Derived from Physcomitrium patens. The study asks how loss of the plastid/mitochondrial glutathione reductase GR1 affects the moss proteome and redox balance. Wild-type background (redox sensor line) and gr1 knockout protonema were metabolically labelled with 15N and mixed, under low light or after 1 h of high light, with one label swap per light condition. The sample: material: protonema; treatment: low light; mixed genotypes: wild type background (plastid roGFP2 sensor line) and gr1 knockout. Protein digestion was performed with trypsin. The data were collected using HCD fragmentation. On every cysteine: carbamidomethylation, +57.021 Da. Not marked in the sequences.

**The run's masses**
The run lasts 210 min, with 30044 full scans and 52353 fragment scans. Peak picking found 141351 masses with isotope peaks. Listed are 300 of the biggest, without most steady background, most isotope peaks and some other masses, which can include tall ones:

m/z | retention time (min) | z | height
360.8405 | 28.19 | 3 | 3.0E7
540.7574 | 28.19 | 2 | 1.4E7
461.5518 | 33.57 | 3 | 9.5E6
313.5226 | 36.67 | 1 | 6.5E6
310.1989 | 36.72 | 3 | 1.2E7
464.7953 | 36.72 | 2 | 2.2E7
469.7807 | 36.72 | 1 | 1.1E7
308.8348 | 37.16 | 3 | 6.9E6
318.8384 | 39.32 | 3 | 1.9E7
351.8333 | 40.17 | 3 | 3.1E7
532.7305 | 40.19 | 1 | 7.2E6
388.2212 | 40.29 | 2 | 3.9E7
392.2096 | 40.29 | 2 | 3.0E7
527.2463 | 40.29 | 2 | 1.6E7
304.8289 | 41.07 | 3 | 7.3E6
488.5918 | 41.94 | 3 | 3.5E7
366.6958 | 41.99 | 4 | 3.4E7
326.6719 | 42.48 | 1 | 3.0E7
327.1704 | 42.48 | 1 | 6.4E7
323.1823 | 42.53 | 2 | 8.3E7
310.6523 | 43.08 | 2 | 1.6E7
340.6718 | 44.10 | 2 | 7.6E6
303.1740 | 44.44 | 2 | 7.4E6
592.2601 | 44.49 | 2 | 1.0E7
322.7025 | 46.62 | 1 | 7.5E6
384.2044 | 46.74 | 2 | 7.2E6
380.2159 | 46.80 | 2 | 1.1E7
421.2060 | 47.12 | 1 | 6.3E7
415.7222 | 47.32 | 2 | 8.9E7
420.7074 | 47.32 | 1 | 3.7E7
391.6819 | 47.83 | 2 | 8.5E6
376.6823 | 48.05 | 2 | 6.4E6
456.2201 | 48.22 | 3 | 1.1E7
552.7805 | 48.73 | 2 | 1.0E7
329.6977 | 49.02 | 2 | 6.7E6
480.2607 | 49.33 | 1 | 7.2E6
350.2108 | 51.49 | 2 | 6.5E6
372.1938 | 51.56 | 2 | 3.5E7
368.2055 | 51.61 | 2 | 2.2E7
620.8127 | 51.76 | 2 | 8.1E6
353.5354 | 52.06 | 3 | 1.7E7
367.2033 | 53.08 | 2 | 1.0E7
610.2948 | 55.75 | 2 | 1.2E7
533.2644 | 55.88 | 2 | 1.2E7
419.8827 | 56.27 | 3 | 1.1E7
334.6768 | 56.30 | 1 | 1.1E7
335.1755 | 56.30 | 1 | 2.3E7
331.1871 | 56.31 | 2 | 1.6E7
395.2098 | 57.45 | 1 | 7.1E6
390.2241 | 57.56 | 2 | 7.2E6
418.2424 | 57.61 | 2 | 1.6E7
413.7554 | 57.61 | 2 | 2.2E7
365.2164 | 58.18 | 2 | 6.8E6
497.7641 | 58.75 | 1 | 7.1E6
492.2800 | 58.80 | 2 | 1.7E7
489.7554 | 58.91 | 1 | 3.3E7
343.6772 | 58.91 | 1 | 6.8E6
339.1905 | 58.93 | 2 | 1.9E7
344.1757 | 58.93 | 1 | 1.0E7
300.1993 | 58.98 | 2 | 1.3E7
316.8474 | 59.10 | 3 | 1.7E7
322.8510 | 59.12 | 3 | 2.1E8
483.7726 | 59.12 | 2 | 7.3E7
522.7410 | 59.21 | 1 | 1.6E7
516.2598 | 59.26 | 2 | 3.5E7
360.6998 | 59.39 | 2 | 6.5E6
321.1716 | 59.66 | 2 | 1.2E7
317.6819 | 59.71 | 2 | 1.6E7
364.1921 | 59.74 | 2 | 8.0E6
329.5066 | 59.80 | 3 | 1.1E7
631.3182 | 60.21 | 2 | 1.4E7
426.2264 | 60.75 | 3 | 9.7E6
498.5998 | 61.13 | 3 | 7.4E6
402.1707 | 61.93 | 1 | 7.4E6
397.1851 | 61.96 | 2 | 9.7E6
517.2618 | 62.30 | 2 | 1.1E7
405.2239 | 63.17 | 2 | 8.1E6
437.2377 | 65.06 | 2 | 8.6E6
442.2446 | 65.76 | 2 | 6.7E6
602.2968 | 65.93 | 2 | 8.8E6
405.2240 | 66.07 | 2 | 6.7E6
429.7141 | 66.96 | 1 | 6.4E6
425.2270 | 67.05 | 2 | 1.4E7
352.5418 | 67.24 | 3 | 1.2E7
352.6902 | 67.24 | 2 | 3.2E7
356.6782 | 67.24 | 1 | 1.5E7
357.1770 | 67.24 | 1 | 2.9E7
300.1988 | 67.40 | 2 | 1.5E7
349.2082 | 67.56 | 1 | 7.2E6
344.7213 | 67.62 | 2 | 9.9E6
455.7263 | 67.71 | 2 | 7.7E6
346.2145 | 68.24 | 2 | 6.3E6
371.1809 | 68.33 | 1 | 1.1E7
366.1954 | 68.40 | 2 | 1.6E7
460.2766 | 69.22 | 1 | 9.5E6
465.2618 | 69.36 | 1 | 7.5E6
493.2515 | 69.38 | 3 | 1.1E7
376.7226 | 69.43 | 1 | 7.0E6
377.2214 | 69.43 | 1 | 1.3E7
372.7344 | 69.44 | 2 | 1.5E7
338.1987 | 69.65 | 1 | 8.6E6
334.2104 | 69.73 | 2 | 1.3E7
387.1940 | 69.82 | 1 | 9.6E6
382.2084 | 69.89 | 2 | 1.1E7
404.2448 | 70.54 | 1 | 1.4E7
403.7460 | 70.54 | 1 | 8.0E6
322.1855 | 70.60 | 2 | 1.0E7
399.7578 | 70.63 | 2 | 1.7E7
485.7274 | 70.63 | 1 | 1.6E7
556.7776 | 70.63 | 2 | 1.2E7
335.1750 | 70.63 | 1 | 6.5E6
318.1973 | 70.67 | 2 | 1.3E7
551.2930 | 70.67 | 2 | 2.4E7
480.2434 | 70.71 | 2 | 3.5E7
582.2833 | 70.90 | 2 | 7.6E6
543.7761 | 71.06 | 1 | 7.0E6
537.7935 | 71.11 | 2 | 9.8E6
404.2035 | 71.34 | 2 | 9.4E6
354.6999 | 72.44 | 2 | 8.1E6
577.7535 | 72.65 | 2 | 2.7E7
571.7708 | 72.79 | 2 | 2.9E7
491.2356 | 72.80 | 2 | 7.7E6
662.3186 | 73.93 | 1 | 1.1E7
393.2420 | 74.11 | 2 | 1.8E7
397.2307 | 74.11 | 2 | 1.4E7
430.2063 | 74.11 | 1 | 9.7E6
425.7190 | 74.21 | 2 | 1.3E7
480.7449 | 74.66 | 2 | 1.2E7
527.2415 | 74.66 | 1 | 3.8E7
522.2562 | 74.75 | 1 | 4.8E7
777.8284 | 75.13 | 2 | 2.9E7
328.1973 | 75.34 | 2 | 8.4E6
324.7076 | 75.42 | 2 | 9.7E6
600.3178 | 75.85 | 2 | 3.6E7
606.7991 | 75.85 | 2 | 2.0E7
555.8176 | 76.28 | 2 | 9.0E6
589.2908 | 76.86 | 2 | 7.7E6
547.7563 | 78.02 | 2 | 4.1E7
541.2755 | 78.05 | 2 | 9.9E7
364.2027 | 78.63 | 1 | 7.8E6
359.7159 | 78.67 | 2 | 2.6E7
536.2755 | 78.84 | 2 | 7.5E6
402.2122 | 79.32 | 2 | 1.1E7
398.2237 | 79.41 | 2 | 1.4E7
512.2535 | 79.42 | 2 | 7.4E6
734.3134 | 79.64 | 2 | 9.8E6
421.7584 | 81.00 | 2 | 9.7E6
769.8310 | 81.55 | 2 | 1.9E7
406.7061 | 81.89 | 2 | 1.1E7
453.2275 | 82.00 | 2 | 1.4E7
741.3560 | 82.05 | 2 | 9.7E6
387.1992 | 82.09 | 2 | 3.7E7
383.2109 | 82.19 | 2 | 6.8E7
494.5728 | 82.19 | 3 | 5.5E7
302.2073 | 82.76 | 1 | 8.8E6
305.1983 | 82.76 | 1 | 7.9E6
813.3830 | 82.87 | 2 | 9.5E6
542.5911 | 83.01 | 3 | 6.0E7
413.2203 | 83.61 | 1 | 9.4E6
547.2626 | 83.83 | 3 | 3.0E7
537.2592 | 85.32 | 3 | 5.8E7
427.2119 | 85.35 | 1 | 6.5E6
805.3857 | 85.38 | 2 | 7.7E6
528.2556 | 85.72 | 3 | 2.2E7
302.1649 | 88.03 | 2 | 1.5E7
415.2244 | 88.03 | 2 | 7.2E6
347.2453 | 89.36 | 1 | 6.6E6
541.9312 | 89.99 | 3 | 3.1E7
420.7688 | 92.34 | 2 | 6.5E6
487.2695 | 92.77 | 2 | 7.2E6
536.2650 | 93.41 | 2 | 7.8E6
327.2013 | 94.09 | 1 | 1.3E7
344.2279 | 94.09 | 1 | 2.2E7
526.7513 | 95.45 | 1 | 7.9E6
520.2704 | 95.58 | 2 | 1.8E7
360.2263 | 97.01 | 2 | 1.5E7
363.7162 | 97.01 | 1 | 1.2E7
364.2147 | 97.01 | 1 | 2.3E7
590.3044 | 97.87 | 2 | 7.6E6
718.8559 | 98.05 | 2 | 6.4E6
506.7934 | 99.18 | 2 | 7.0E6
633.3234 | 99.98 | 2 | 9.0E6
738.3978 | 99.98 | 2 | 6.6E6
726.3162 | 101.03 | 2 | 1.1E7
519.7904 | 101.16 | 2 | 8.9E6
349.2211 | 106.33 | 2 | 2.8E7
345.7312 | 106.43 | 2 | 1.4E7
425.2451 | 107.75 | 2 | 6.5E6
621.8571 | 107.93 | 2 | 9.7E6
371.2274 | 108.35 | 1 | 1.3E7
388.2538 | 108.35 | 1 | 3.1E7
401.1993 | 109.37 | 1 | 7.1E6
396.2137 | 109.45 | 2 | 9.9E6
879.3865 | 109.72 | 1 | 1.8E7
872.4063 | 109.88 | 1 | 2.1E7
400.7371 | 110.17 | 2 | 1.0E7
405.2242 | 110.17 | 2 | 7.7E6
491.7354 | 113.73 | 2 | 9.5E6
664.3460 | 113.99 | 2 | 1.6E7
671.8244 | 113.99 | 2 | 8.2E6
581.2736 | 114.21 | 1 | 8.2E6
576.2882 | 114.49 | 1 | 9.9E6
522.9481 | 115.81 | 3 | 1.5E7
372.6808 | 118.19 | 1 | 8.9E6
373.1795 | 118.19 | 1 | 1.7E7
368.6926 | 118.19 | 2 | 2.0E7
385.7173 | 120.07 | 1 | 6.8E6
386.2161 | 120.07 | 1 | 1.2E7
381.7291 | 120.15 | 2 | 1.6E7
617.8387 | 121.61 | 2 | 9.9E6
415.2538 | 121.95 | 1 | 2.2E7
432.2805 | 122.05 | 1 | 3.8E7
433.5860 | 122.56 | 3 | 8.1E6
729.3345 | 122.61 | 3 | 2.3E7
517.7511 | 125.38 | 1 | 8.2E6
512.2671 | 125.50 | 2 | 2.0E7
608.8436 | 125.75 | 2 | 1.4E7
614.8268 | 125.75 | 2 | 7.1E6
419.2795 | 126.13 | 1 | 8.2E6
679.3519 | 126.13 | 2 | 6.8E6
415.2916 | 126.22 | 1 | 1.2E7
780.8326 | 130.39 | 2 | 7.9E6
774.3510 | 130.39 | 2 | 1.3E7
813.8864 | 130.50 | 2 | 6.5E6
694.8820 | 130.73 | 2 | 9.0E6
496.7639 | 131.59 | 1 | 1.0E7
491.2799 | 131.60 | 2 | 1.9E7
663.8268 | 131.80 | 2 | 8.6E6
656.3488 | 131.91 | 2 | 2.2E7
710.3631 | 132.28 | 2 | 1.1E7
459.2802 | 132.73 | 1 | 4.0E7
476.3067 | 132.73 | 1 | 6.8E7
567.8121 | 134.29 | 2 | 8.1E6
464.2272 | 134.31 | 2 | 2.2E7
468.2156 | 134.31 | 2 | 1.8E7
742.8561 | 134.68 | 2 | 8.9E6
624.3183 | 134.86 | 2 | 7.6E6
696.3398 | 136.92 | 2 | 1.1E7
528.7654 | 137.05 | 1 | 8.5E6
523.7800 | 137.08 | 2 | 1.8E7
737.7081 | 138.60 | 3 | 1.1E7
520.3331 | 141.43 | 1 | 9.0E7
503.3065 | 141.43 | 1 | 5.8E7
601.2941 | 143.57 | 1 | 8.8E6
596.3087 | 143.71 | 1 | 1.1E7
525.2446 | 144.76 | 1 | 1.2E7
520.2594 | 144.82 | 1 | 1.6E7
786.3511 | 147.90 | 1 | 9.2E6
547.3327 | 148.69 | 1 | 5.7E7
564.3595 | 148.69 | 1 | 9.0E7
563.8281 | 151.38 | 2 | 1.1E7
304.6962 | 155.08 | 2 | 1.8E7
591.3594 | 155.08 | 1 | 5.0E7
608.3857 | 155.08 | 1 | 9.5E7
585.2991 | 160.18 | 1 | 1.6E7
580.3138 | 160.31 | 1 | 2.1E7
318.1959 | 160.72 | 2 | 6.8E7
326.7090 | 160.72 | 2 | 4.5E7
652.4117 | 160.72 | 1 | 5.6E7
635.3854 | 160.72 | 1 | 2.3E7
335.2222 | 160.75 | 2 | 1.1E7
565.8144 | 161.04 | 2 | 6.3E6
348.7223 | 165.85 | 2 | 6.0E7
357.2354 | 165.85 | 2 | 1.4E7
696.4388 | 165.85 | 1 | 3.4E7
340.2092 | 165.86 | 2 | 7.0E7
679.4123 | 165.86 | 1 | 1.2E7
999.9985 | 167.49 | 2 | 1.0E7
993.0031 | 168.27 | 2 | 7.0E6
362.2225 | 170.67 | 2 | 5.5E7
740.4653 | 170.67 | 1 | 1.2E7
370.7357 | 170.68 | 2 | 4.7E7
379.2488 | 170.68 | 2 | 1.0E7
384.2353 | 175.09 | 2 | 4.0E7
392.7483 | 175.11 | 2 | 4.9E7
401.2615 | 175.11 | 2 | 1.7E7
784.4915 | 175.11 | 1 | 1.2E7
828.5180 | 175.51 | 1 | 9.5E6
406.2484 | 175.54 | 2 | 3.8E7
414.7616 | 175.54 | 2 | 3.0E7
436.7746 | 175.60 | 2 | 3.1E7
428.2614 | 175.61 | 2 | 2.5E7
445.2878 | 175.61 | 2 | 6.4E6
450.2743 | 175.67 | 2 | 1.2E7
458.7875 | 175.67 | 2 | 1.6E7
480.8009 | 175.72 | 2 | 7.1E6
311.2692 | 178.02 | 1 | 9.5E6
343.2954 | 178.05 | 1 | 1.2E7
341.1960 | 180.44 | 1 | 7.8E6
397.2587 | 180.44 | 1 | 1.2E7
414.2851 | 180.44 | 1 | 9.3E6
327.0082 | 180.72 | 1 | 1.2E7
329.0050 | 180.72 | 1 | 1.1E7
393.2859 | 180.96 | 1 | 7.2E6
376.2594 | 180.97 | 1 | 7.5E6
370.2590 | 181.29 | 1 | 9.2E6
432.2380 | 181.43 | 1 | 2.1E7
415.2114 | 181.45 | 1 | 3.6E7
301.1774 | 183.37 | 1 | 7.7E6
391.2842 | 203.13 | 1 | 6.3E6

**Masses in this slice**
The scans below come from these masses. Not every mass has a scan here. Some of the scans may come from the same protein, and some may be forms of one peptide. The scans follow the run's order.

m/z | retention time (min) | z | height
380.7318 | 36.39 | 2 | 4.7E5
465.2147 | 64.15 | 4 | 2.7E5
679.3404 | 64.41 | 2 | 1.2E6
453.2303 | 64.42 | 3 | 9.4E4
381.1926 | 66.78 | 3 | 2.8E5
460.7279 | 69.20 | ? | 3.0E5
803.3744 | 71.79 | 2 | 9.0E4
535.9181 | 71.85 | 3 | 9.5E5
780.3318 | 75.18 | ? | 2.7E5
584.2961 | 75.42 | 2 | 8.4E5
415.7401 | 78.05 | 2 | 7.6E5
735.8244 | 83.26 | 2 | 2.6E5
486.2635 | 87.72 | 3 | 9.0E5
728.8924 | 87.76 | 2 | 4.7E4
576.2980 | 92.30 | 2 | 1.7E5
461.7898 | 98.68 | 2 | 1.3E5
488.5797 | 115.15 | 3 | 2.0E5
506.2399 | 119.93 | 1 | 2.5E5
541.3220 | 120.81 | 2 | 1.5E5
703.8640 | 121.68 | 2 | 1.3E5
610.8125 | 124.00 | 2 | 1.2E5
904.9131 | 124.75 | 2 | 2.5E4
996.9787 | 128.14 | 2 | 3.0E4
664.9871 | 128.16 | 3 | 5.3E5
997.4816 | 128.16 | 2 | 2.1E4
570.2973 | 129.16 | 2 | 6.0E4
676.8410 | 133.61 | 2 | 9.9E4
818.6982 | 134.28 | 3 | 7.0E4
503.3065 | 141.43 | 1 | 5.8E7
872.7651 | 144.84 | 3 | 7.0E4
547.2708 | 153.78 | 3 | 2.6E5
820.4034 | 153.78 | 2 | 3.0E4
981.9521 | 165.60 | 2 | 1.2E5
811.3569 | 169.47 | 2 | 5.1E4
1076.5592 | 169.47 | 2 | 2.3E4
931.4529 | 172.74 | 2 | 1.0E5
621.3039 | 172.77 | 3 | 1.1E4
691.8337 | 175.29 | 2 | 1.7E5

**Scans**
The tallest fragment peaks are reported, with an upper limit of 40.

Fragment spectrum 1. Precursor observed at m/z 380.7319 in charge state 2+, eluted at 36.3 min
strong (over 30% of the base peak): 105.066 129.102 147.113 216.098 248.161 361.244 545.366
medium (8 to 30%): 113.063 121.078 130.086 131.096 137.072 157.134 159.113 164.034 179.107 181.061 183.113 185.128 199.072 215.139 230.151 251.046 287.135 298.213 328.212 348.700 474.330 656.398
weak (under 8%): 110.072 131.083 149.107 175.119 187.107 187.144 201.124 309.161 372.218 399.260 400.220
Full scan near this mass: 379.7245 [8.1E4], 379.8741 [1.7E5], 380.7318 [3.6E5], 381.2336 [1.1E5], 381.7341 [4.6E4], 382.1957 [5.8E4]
Leading candidate: SQAIITK
Confidence: 0.99
Alternatives: -
Protein: Small ribosomal subunit protein uS4c (rps4, Q6YXP3)
Labelled peaks: 129.102 [y1-H2O]; 130.086 [y1-NH3]; 147.113 [y1]; 157.134 [int(AI-CO)]; 185.128 [int(AI)]; 187.144 [int(IT-CO)]; 199.072 [b2-NH3]; 215.139 [int(IT)]; 216.098 [b2]; 230.151 [y2-H2O]; 248.161 [y2]; 287.135 [b3]; 298.213 [int(AII)]; 328.212 [y6-H2O++]; 361.244 [y3]; 372.218 [parent-NH3++]; 399.260 [int(AIIT)]; 400.220 [b4]; 474.330 [y4]; 545.366 [y5]; 656.398 [y6-NH3]

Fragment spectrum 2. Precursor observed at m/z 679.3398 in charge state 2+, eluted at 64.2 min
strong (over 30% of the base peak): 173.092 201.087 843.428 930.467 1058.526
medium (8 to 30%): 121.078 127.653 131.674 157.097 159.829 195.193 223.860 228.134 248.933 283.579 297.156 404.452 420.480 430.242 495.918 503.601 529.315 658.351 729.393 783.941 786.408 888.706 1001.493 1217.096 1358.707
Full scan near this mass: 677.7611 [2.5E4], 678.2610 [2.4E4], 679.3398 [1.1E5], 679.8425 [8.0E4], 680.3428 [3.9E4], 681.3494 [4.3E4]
Leading candidate: AEVGASGGAEVSAPR
Confidence: 0.99
Alternatives: -
Protein: Uncharacterized protein (LOC112282724, A0A2K1KIV2)
Labelled peaks: 157.097 [int(VG)]; 173.092 [a2]; 201.087 [b2]; 228.134 [int(VGA)]; 430.242 [y4]; 529.315 [y5]; 658.351 [y6]; 729.393 [y7]; 786.408 [y8]; 843.428 [y9]; 930.467 [y10]; 1001.493 [y11]; 1058.526 [y12]

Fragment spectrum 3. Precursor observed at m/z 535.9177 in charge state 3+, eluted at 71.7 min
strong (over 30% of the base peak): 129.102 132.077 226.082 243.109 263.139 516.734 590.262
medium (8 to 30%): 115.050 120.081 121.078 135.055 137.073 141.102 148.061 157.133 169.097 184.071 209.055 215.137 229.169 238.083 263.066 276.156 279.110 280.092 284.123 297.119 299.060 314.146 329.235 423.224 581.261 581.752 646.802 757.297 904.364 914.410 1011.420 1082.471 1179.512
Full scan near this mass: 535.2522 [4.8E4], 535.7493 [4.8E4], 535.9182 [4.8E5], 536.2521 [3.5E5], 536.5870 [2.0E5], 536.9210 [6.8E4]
Leading candidate: NQAIPADDKDDFKE
Confidence: 0.99
Alternatives: -
Protein: Uncharacterized protein (LOC112282724, A0A2K1KIV2)
Labelled peaks: 120.081 [Imm-F]; 148.061 [y1]; 226.082 [b2-NH3]; 243.109 [b2]; 276.156 [y2]; 284.123 [int(PAD)]; 297.119 [b3-NH3]; 314.146 [b3]; 423.224 [y3]; 581.261 [y10-H2O++]; 581.752 [y10-NH3++]; 590.262 [y10++]; 646.802 [y11++]; 1011.420 [y8]; 1082.471 [y9]; 1179.512 [y10]

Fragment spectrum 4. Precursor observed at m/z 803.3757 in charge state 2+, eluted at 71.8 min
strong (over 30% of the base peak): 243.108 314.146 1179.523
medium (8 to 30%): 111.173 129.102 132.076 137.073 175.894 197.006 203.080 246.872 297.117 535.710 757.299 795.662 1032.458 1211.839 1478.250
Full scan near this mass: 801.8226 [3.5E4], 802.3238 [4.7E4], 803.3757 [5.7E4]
Same neutral mass as scan 3, in a different charge state and at about the same time. The peaks in common include that scan's b2, b3 and y10.
Leading candidate: NQAIPADDKDDFKE
Confidence: 0.60
Alternatives: -
Protein: Uncharacterized protein (LOC112282724, A0A2K1KIV2), if the peptide is right
Labelled peaks: 243.108 [b2]; 297.117 [b3-NH3]; 314.146 [b3]; 1179.523 [y10]

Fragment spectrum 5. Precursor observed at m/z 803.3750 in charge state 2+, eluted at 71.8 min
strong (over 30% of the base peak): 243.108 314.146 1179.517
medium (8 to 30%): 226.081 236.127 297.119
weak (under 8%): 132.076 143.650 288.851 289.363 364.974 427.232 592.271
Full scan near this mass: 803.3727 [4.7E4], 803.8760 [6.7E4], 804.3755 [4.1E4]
The same neutral mass as scan 3, in a different charge state and at about the same time. Shared peaks include scan 3's b2, b3 and y10.
Leading candidate: NQAIPADDKDDFKE
Confidence: 0.90
Alternatives: -
Protein: Uncharacterized protein (LOC112282724, A0A2K1KIV2)
Labelled peaks: 226.081 [b2-NH3]; 243.108 [b2]; 297.119 [b3-NH3]; 314.146 [b3]; 427.232 [b4]; 592.271 [b11++]; 1179.517 [y10]

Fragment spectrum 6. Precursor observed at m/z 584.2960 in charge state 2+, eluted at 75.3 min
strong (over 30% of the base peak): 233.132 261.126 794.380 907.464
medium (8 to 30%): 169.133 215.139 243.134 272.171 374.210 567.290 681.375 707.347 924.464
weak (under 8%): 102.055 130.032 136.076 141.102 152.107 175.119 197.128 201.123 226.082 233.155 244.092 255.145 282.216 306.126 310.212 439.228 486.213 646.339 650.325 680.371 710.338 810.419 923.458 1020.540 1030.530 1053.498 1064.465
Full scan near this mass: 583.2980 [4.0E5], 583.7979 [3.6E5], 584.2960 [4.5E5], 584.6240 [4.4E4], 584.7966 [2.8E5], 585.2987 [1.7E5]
Leading candidate: M[Oxidation]IISGGSAYPR
Confidence: 0.99
Alternatives: -
Protein: Serine hydroxymethyltransferase (LOC112292574, A9TQS1)
Labelled peaks: 136.076 [Imm-Y]; 175.119 [y1]; 197.128 [b2-CH4SO]; 201.123 [int(IS)]; 233.132 [a2]; 255.145 [y2-NH3]; 261.126 [b2]; 272.171 [y2]; 310.212 [b3-CH4SO]; 374.210 [b3]; 650.325 [y6]; 707.347 [y7]; 794.380 [y8]; 907.464 [y9]; 1020.540 [y10]

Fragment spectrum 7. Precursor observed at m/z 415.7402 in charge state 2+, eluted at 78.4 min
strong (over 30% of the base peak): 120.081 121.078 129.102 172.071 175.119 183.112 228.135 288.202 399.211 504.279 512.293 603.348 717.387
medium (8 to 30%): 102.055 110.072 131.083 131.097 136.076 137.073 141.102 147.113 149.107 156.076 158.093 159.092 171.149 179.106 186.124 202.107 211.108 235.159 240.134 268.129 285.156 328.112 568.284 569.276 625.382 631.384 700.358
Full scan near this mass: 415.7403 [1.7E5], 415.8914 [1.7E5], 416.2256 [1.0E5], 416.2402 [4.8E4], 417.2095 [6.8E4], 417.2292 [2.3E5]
Leading candidate: INVSELR
Confidence: 0.95
Alternatives: -
Protein: Ribosomal protein (LOC112276879, A0A2K1IG67)
Labelled peaks: 102.055 [Imm-E]; 158.093 [y1-NH3]; 175.119 [y1]; 211.108 [b2-NH3]; 228.135 [b2]; 288.202 [y2]; 504.279 [y4]; 603.348 [y5]; 700.358 [y6-NH3]; 717.387 [y6]

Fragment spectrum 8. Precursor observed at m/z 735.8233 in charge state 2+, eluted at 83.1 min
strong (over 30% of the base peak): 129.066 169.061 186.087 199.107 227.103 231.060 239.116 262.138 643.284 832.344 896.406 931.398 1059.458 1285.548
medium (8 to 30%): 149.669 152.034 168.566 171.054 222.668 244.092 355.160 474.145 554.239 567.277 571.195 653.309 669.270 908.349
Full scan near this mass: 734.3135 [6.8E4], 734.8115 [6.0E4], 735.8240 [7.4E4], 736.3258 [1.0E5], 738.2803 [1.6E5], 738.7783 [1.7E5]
Leading candidate: GQPEGAVYDYEDK
Confidence: 0.99
Alternatives: -
Protein: Serine hydroxymethyltransferase (LOC112292574, A9TQS1)
Labelled peaks: 129.066 [int(GA)]; 169.061 [b2-NH3]; 186.087 [b2]; 199.107 [int(PE-CO)]; 227.103 [int(PE)]; 262.138 [y2]; 355.160 [int(QPE)]; 554.239 [y4]; 643.284 [y11++]; 669.270 [y5]; 832.344 [y6]; 931.398 [y7]; 1059.458 [y9]; 1285.548 [y11]

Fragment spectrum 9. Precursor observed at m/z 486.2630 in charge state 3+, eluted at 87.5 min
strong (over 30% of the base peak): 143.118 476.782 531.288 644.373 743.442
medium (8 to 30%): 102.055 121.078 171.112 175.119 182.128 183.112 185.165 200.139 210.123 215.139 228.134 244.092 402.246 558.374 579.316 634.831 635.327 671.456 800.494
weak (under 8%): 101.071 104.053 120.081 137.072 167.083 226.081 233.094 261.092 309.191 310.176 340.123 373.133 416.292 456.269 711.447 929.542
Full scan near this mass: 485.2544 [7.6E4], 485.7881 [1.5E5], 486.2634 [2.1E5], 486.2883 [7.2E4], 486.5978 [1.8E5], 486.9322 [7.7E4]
Leading candidate: GLENNEEIAALKR
Confidence: 0.99
Alternatives: -
Protein: Serine hydroxymethyltransferase (LOC112292574, A9TQS1)
Labelled peaks: 102.055 [Imm-E]; 143.118 [a2]; 171.112 [b2]; 175.119 [y1]; 200.139 [y3-NH3++]; 226.081 [int(EN-H2O)]; 244.092 [int(EN)]; 373.133 [int(NEE)]; 416.292 [y3]; 456.269 [y8-H2O++]; 558.374 [y5]; 579.316 [y10++]; 634.831 [y11-H2O++]; 635.327 [y11-NH3++]; 671.456 [y6]; 800.494 [y7]; 929.542 [y8]
Likely co-fragmented peptide: QVVIENLR [z=2] - 228.134 [b2]; 402.246 [y3]; 531.288 [y4]; 644.373 [y5]; 743.442 [y6]

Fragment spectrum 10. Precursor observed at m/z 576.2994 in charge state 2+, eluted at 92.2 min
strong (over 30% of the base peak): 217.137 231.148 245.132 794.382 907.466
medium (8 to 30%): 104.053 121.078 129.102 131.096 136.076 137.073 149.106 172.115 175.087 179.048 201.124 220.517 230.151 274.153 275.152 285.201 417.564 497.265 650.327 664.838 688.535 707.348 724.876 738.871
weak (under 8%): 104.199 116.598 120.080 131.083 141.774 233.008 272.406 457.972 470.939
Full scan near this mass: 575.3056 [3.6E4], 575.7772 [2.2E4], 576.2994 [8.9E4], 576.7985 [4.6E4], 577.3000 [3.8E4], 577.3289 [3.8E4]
Compared with scan 6, the neutral mass is about 15.99 Da lighter. Shared peaks include scan 6's y6, y7, y8 and y9. Moved by the same mass: scan 6's b2 to 245.132.
Leading candidate: MIISGGSAYPR
Confidence: 0.90
Alternatives: -
Protein: Serine hydroxymethyltransferase (LOC112292574, A9TQS1)
Labelled peaks: 104.053 [Imm-M]; 136.076 [Imm-Y]; 201.124 [int(IS)]; 217.137 [a2]; 245.132 [b2]; 650.327 [y6]; 707.348 [y7]; 794.382 [y8]; 907.466 [y9]

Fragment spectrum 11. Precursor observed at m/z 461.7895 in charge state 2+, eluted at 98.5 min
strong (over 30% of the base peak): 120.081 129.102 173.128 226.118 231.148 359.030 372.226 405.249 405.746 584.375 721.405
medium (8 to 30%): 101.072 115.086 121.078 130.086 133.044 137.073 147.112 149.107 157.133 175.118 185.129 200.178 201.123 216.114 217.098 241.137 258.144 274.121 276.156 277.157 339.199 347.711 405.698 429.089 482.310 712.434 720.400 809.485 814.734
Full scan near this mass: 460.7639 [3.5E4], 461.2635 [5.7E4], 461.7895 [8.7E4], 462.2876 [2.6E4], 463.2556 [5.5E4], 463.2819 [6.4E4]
Leading candidate: IPQLVPGAK
Confidence: 0.90
Alternatives: -
Protein: a variant or close relative of Rieske domain-containing protein (LOC112288693, A0A2K1JUI8)
Labelled peaks: 101.072 [Imm-Q]; 129.102 [y1-H2O]; 130.086 [y1-NH3]; 147.112 [y1]; 201.123 [y2-NH3]; 226.118 [int(PGA)]; 258.144 [y3-NH3]; 339.199 [b3]; 372.226 [y4]; 405.249 [y8++]; 584.375 [y6]; 712.434 [y7]; 809.485 [y8]

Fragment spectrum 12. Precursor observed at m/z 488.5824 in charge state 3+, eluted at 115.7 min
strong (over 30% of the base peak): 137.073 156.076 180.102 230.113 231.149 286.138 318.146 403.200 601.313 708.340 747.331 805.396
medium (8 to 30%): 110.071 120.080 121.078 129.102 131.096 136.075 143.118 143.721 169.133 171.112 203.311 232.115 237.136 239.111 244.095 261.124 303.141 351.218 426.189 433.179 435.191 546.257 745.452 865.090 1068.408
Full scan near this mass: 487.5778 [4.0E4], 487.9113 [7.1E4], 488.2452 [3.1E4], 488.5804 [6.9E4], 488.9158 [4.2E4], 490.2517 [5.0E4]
Leading candidate: IM[Oxidation]GLDLPSGGHLTH
Confidence: 0.90
Alternatives: -
Protein: Serine hydroxymethyltransferase (LOC112292574, A9TQS1)
Labelled peaks: 110.071 [Imm-H]; 156.076 [y1]; 239.111 [y2-H2O]; 261.124 [b2]; 286.138 [int(GLD)]; 318.146 [b3]; 403.200 [y8++]; 546.257 [b5]; 708.340 [y7]; 805.396 [y8]

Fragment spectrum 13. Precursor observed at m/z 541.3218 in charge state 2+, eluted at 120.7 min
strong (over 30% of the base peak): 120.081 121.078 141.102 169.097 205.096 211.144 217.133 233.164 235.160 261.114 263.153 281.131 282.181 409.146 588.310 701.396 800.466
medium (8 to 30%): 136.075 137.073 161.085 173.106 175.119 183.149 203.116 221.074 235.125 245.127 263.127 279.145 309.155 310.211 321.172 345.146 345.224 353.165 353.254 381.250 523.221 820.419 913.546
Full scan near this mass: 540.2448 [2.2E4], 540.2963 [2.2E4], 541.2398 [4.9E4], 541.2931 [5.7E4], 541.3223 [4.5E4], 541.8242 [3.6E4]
Leading candidate: APLVIGADGIR
Confidence: 0.99
Alternatives: -
Protein: FAD-binding domain-containing protein (LOC112280063, A0A2K1KTL8)
Labelled peaks: 141.102 [a2]; 169.097 [b2]; 175.119 [y1]; 282.181 [b3]; 310.211 [int(PLV)]; 345.224 [y3]; 353.254 [a4]; 381.250 [b4]; 588.310 [y6]; 701.396 [y7]; 800.466 [y8]; 913.546 [y9]

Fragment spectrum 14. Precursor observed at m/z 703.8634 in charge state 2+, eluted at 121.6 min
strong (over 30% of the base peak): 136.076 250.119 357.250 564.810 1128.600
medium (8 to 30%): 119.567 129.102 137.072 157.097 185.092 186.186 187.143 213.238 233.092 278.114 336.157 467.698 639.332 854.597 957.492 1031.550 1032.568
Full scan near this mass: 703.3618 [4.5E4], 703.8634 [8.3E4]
Leading candidate: NYPSGGSAAMLPIK with an M+1 precursor
Confidence: 0.40
Alternatives: NYPSGGSAAMLPLK with an M+1 precursor, 0.15
These differ only by I and L, which have the same mass.
Protein: Galactose oxidase-like Early set domain-containing protein (LOC112294628, A9T6J0), if the peptide is right
Labelled peaks, taking the likeliest candidate: 129.102 [y1-H2O]; 136.076 [Imm-Y]; 157.097 [int(PS-CO)]; 185.092 [int(PS)]; 250.119 [a2]; 278.114 [b2]; 357.250 [y3]; 564.810 [y12++]; 1031.550 [y11]; 1128.600 [y12]

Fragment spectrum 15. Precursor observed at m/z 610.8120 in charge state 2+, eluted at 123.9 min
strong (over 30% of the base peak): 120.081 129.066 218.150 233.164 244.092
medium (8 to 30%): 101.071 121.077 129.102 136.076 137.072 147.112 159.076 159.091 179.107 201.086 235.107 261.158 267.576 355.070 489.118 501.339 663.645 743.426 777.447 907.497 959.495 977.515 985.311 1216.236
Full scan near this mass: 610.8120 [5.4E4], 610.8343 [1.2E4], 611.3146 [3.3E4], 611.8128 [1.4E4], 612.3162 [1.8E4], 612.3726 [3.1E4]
Leading candidate: GADAEEFIAVAK
Confidence: 0.99
Alternatives: -
Protein: protein disulfide-isomerase (LOC112294961, A9RDR2)
Labelled peaks: 101.071 [a2]; 120.081 [Imm-F]; 129.066 [b2]; 129.102 [y1-H2O]; 147.112 [y1]; 201.086 [int(AE)]; 218.150 [y2]; 233.164 [int(FI-CO)]; 244.092 [b3]; 261.158 [int(FI)]; 501.339 [y5]; 777.447 [y7]; 977.515 [y9]

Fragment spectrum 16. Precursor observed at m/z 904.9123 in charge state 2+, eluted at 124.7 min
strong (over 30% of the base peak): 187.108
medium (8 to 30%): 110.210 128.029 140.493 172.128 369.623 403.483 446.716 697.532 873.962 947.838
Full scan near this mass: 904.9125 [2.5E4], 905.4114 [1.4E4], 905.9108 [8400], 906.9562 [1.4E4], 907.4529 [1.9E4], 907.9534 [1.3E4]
Leading candidate: VSKTDCYAHSVM[Oxidation]LNPA
Confidence: 0.45
Alternatives: -
Protein: a variant or close relative of Galactose oxidase-like Early set domain-containing protein (LOC112294628, A9T6J0), if the peptide is right
Labelled peaks: 187.108 [b2]

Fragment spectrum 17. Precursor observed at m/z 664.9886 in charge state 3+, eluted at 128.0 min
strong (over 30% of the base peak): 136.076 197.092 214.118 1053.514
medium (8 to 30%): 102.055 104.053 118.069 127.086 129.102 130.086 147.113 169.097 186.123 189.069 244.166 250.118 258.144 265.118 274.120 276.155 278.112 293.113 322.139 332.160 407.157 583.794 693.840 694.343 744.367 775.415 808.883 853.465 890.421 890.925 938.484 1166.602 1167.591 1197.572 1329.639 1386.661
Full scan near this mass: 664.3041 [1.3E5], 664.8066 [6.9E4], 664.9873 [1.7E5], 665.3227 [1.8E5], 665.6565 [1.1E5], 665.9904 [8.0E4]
Leading candidate: VNYETGYIDYEKLEEK
Confidence: 0.99
Alternatives: -
Protein: Serine hydroxymethyltransferase (LOC112292574, A9TQS1)
Labelled peaks: 102.055 [Imm-E]; 129.102 [y1-H2O]; 130.086 [y1-NH3]; 136.076 [Imm-Y]; 147.113 [y1]; 186.123 [a2]; 197.092 [b2-NH3]; 214.118 [b2]; 250.118 [int(NY-CO)]; 258.144 [y2-H2O]; 265.118 [int(YE-CO)]; 276.155 [y2]; 278.112 [int(NY)]; 293.113 [int(YE)]; 322.139 [int(TGY)]; 407.157 [int(NYE)]; 583.794 [y9++]; 693.840 [y11++]; 694.343 [y11++ iso1]; 744.367 [y12++]; 775.415 [y6]; 808.883 [y13++]; 890.421 [y14++]; 890.925 [y14++ iso1]; 938.484 [y7]; 1053.514 [y8]; 1166.602 [y9]; 1329.639 [y10]; 1386.661 [y11]

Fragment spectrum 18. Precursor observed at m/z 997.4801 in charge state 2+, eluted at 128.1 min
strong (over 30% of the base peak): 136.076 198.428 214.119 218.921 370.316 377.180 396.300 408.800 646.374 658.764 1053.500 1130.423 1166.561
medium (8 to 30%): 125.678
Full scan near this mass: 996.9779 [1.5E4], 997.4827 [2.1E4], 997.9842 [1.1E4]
Leading candidate: VNYETGYIDYEKLEEK with an M+1 precursor
Confidence: 0.85
Alternatives: -
Protein: Serine hydroxymethyltransferase (LOC112292574, A9TQS1)
Labelled peaks: 136.076 [Imm-Y]; 214.119 [b2]; 377.180 [b3]; 646.374 [y5]; 1053.500 [y8]

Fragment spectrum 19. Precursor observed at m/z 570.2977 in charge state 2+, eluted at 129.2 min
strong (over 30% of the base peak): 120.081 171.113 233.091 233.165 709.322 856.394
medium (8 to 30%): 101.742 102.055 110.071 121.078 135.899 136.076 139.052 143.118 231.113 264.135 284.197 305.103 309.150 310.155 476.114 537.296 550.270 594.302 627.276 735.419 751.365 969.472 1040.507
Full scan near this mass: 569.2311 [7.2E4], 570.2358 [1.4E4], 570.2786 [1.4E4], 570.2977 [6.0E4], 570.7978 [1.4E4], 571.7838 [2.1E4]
Leading candidate: VAIFDGSFQR
Confidence: 0.99
Alternatives: -
Protein: protein disulfide-isomerase (LOC112294961, A9RDR2)
Labelled peaks: 120.081 [Imm-F]; 143.118 [a2]; 171.113 [b2]; 284.197 [b3]; 594.302 [y5]; 709.322 [y6]; 856.394 [y7]; 969.472 [y8]; 1040.507 [y9]

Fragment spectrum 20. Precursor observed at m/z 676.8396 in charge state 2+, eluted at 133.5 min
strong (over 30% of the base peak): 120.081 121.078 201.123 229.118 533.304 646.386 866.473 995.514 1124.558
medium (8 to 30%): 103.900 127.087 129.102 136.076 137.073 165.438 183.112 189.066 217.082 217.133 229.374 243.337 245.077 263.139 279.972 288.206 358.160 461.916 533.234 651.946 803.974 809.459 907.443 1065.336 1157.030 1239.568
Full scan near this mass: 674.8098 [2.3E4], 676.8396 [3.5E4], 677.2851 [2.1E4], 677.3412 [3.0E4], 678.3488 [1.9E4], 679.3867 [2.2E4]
Leading candidate: LDEEGYLSLTGR
Confidence: 0.99
Alternatives: -
Protein: Uncharacterized protein (LOC112277050, A0A7I4CL31)
Labelled peaks: 136.076 [Imm-Y]; 201.123 [a2]; 217.082 [int(DE-CO)]; 229.118 [b2]; 245.077 [int(DE)]; 358.160 [b3]; 533.304 [y5]; 646.386 [y6]; 866.473 [y8]; 995.514 [y9]; 1124.558 [y10]

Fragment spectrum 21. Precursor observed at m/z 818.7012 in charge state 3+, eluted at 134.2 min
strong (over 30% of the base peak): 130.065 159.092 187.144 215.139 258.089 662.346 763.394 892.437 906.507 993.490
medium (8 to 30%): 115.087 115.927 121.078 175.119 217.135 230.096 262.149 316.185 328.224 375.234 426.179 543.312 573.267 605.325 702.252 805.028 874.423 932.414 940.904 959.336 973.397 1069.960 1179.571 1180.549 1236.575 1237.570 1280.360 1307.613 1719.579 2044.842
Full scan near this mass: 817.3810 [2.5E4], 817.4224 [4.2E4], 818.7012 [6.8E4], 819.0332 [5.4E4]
Leading candidate: TLTPCPASGNCDWTETGTELSR with an M+1 precursor
Confidence: 0.99
Alternatives: -
Protein: Galactose oxidase-like Early set domain-containing protein (LOC112294628, A9T6J0)
Labelled peaks: 159.092 [Imm-W]; 175.119 [y1]; 187.144 [a2]; 215.139 [b2]; 230.096 [int(PC-CO)]; 258.089 [int(PC)]; 262.149 [y2]; 316.185 [b3]; 375.234 [y3]; 426.179 [int(PCPA)]; 573.267 [b5]; 605.325 [y5]; 662.346 [y6]; 763.394 [y7]; 874.423 [y8-H2O]; 892.437 [y8]; 940.904 [y17++]; 993.490 [y9]; 1179.571 [y10]

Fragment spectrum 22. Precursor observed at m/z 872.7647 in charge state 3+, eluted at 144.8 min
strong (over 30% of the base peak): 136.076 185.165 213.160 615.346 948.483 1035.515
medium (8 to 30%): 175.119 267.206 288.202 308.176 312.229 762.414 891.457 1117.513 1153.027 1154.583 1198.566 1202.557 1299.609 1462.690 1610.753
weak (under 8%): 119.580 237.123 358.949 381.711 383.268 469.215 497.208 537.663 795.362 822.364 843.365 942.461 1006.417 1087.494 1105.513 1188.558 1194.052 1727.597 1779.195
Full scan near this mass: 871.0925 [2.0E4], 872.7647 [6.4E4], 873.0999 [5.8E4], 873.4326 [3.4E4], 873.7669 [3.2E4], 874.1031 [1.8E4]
Leading candidate: VLVAGSNTHQFYTYSGEFPTELR
Confidence: 0.99
Alternatives: -
Protein: Galactose oxidase-like Early set domain-containing protein (LOC112294628, A9T6J0)
Labelled peaks: 136.076 [Imm-Y]; 175.119 [y1]; 185.165 [a2]; 213.160 [b2]; 288.202 [y2]; 308.176 [y5++]; 312.229 [b3]; 381.711 [y6++]; 383.268 [b4]; 615.346 [y5]; 762.414 [y6]; 891.457 [y7]; 948.483 [y8]; 1035.515 [y9]; 1117.513 [y19++]; 1153.027 [y20++]; 1154.583 [b11]; 1194.052 [y21-NH3++]; 1198.566 [y10]; 1202.557 [y21++]; 1299.609 [y11]; 1462.690 [y12]

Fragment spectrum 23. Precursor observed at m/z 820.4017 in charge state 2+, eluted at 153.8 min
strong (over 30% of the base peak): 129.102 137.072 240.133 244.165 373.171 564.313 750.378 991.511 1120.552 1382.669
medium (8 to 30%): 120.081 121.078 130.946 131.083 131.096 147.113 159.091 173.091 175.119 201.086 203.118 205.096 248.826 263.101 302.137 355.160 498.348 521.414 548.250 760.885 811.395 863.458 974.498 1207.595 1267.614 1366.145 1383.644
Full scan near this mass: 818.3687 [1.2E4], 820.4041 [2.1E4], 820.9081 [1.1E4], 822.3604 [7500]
Leading candidate: EKDFEQIADFLER
Confidence: 0.99
Alternatives: -
Protein: Serine hydroxymethyltransferase (LOC112292574, A9TQS1)
Labelled peaks: 120.081 [Imm-F]; 175.119 [y1]; 240.133 [b2-H2O]; 263.101 [int(DF)]; 355.160 [b3-H2O]; 373.171 [b3]; 564.313 [y4]; 750.378 [y6]; 811.395 [parent-H2O++]; 863.458 [y7]; 974.498 [y8-NH3]; 991.511 [y8]; 1120.552 [y9]; 1267.614 [y10]; 1382.669 [y11]

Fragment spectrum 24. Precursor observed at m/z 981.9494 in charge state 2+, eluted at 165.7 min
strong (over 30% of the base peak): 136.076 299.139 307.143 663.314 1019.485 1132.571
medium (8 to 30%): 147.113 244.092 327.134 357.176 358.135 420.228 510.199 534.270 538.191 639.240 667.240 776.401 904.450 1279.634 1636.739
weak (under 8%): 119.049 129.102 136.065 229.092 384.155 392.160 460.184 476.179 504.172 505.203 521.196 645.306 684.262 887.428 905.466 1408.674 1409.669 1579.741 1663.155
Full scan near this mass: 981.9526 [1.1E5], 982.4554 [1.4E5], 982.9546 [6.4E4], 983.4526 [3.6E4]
Leading candidate: YYGGNEFIDQIENLCK
Confidence: 0.99
Alternatives: -
Protein: Serine hydroxymethyltransferase (LOC112292574, A9TQS1)
Labelled peaks: 129.102 [y1-H2O]; 136.076 [Imm-Y]; 147.113 [y1]; 229.092 [int(GGN)]; 244.092 [int(NE)]; 299.139 [a2]; 307.143 [y2]; 327.134 [b2]; 357.176 [int(IDQ)]; 358.135 [int(GGNE)]; 384.155 [b3]; 392.160 [int(YGGN)]; 420.228 [y3]; 534.270 [y4]; 538.191 [b5-NH3]; 645.306 [y5-H2O]; 663.314 [y5]; 667.240 [b6-NH3]; 684.262 [b6]; 776.401 [y6]; 887.428 [y7-NH3]; 904.450 [y7]; 1019.485 [y8]; 1132.571 [y9]; 1279.634 [y10]; 1408.674 [y11]; 1409.669 [y11 iso1]; 1579.741 [y13]

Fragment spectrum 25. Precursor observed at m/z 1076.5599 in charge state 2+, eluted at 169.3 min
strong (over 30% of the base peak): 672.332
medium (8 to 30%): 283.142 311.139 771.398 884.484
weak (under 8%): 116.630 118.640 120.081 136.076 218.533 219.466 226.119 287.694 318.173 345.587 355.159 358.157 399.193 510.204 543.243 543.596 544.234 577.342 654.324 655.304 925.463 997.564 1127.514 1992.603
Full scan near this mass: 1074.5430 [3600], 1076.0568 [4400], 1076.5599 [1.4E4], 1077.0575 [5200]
Leading candidate: FYLEDANSTLLLVPGAEGNK with an M+1 precursor
Confidence: 0.90
Alternatives: -
Protein: Uncharacterized protein (LOC112277050, A0A7I4CL31)
Labelled peaks: 120.081 [Imm-F]; 136.076 [Imm-Y]; 226.119 [int(PGA)]; 283.142 [a2]; 311.139 [b2]; 318.173 [y3]; 355.159 [int(PGAE)]; 358.157 [int(LED)]; 654.324 [y7-H2O]; 655.304 [y7-NH3]; 672.332 [y7]; 771.398 [y8]; 884.484 [y9]; 997.564 [y10]

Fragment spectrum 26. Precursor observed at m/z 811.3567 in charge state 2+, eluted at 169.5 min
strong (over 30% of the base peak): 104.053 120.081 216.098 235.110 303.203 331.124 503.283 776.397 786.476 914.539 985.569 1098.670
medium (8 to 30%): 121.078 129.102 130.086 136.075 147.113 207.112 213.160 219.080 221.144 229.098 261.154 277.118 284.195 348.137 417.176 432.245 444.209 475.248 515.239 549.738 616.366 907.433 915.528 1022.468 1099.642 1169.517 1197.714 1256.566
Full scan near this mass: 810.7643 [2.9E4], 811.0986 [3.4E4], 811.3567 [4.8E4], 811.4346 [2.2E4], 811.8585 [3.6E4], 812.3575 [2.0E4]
Leading candidate: FSMSFDMPGFDVNK
Confidence: 0.99
Alternatives: -
Protein: Serine hydroxymethyltransferase (LOC112292574, A9TQS1)
Labelled peaks: 104.053 [Imm-M]; 120.081 [Imm-F]; 129.102 [y1-H2O]; 130.086 [y1-NH3]; 147.113 [y1]; 207.112 [a2]; 219.080 [int(SM)]; 229.098 [int(MP)]; 235.110 [b2]; 261.154 [y2]; 348.137 [b3-H2O]; 417.176 [int(PGFD)]; 475.248 [y4]; 776.397 [y7]; 907.433 [y8]; 1022.468 [y9]; 1169.517 [y10]; 1256.566 [y11]

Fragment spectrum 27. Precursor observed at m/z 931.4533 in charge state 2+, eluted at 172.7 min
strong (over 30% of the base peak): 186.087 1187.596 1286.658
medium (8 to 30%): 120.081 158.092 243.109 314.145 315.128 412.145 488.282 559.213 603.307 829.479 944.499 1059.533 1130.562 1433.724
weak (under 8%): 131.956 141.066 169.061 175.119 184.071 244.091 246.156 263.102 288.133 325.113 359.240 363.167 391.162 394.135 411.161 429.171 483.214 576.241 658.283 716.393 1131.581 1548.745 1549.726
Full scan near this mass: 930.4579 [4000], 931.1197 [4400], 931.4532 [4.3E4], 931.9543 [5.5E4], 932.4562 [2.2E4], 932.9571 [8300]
Leading candidate: NAGADFVGADDLIDEIAR
Confidence: 0.99
Alternatives: -
Protein: Ribosomal protein (LOC112276879, A0A2K1IG67)
Labelled peaks: 120.081 [Imm-F]; 158.092 [a2]; 169.061 [b2-NH3]; 175.119 [y1]; 186.087 [b2]; 243.109 [b3]; 244.091 [int(GAD)]; 246.156 [y2]; 263.102 [int(DF)]; 314.145 [b4]; 315.128 [int(AGAD)]; 359.240 [y3]; 391.162 [int(GADF)]; 411.161 [b5-H2O]; 412.145 [b5-NH3]; 429.171 [b5]; 488.282 [y4]; 559.213 [b6-NH3]; 576.241 [b6]; 603.307 [y5]; 658.283 [b7-NH3]; 716.393 [y6]; 829.479 [y7]; 944.499 [y8]; 1059.533 [y9]; 1130.562 [y10]; 1187.596 [y11]; 1286.658 [y12]; 1433.724 [y13]; 1548.745 [y14]

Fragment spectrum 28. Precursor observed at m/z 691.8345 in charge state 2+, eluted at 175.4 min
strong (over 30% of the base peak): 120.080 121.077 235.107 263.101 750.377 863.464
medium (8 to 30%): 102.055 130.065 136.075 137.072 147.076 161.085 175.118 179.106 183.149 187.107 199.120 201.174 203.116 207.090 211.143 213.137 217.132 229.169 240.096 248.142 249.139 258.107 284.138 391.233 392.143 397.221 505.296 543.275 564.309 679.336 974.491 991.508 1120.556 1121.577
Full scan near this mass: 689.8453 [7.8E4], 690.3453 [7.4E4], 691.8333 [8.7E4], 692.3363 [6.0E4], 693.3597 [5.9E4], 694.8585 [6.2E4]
Relative to scan 23, this peptide measures about 257.13 Da lighter. Shared peaks include scan 23's y1, y4, y6, y7, y8 and y9.
Leading candidate: DFEQIADFLER
Confidence: 0.99
Alternatives: -
Protein: Serine hydroxymethyltransferase (LOC112292574, A9TQS1)
Labelled peaks: 102.055 [Imm-E]; 120.080 [Imm-F]; 175.118 [y1]; 235.107 [a2]; 240.096 [int(EQ-H2O)]; 258.107 [int(EQ)]; 263.101 [b2]; 392.143 [b3]; 564.309 [y4]; 679.336 [y5]; 750.377 [y6]; 863.464 [y7]; 974.491 [y8-NH3]; 991.508 [y8]; 1120.556 [y9]

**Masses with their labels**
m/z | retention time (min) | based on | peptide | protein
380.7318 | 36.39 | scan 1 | SQAIITK | rps4
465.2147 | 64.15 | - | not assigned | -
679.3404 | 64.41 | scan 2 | AEVGASGGAEVSAPR | Uncharacterized protein (A0A2K1KIV2)
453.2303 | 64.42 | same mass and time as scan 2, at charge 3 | AEVGASGGAEVSAPR | Uncharacterized protein (A0A2K1KIV2)
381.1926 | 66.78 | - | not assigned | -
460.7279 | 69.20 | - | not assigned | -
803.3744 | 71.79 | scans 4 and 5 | NQAIPADDKDDFKE | Uncharacterized protein (A0A2K1KIV2)
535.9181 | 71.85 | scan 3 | NQAIPADDKDDFKE | Uncharacterized protein (A0A2K1KIV2)
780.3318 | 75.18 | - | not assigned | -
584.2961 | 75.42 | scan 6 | M[Oxidation]IISGGSAYPR | Serine hydroxymethyltransferase (A9TQS1)
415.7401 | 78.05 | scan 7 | INVSELR | Ribosomal protein (A0A2K1IG67)
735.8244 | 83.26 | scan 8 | GQPEGAVYDYEDK | Serine hydroxymethyltransferase (A9TQS1)
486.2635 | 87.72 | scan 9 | GLENNEEIAALKR | Serine hydroxymethyltransferase (A9TQS1)
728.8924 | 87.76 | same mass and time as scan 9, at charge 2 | GLENNEEIAALKR | Serine hydroxymethyltransferase (A9TQS1)
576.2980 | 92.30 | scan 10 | MIISGGSAYPR | Serine hydroxymethyltransferase (A9TQS1)
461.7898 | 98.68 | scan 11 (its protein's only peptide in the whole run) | IPQLVPGAK | a variant or close relative of Rieske domain-containing protein (A0A2K1JUI8) (rests on one peptide)
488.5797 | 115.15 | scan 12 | IM[Oxidation]GLDLPSGGHLTH | Serine hydroxymethyltransferase (A9TQS1)
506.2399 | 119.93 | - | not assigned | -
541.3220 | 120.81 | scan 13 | APLVIGADGIR | FAD-binding domain-containing protein (A0A2K1KTL8)
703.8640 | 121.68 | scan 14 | NYPSGGSAAMLPIK with an M+1 precursor (only a guess) | Galactose oxidase-like Early set domain-containing protein (A9T6J0), if the peptide is right
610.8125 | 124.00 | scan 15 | GADAEEFIAVAK | protein disulfide-isomerase (A9RDR2)
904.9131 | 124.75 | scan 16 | VSKTDCYAHSVM[Oxidation]LNPA (only a guess) | a variant or close relative of Galactose oxidase-like Early set domain-containing protein (A9T6J0), if the peptide is right
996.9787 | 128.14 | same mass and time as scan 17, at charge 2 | VNYETGYIDYEKLEEK | Serine hydroxymethyltransferase (A9TQS1)
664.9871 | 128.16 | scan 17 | VNYETGYIDYEKLEEK | Serine hydroxymethyltransferase (A9TQS1)
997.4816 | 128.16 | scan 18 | VNYETGYIDYEKLEEK with an M+1 precursor | Serine hydroxymethyltransferase (A9TQS1)
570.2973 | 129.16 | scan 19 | VAIFDGSFQR | protein disulfide-isomerase (A9RDR2)
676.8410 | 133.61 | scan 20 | LDEEGYLSLTGR | Uncharacterized protein (A0A7I4CL31)
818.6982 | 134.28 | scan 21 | TLTPCPASGNCDWTETGTELSR with an M+1 precursor | Galactose oxidase-like Early set domain-containing protein (A9T6J0)
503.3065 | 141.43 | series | probably an ethoxylated polymer, one of a series 44.026 Da apart in neutral mass | -
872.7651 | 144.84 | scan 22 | VLVAGSNTHQFYTYSGEFPTELR | Galactose oxidase-like Early set domain-containing protein (A9T6J0)
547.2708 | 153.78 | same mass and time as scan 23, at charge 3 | EKDFEQIADFLER | Serine hydroxymethyltransferase (A9TQS1)
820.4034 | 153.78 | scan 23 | EKDFEQIADFLER | Serine hydroxymethyltransferase (A9TQS1)
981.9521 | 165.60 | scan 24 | YYGGNEFIDQIENLCK | Serine hydroxymethyltransferase (A9TQS1)
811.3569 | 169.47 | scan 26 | FSMSFDMPGFDVNK | Serine hydroxymethyltransferase (A9TQS1)
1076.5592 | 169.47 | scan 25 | FYLEDANSTLLLVPGAEGNK with an M+1 precursor | Uncharacterized protein (A0A7I4CL31)
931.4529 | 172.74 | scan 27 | NAGADFVGADDLIDEIAR | Ribosomal protein (A0A2K1IG67)
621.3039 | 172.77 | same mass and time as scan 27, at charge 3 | NAGADFVGADDLIDEIAR | Ribosomal protein (A0A2K1IG67)
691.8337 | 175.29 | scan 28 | DFEQIADFLER | Serine hydroxymethyltransferase (A9TQS1)

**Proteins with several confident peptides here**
- Scans 2, 3 and 5: 2 peptides of Uncharacterized protein (LOC112282724, A0A2K1KIV2). These scans cover residues 88-102 and 410-423 of its 423 residues. Scan 4 may belong here too.
- Scans 6, 8, 9, 10, 12, 17, 18, 23, 24, 26 and 28: 9 peptides of Serine hydroxymethyltransferase (LOC112292574, A9TQS1). These scans cover residues 74-89, 130-143, 167-182, 190-200, 272-284, 408-420, 442-454 and 459-472 of its 478 residues.
- Scans 7 and 27: 2 peptides of Ribosomal protein (LOC112276879, A0A2K1IG67). These scans cover residues 202-219 and 337-343 of its 351 residues.
- Scans 15 and 19: 2 peptides of protein disulfide-isomerase (LOC112294961, A9RDR2). These scans cover residues 211-222 and 260-269 of its 557 residues.
- Scans 20 and 25: 2 peptides of Uncharacterized protein (LOC112277050, A0A7I4CL31). These scans cover residues 139-158 and 447-458 of its 564 residues.
- Scans 21 and 22: 2 peptides of Galactose oxidase-like Early set domain-containing protein (LOC112294628, A9T6J0). These scans cover residues 138-159 and 393-415 of its 533 residues. Scans 14 and 16 may belong here too.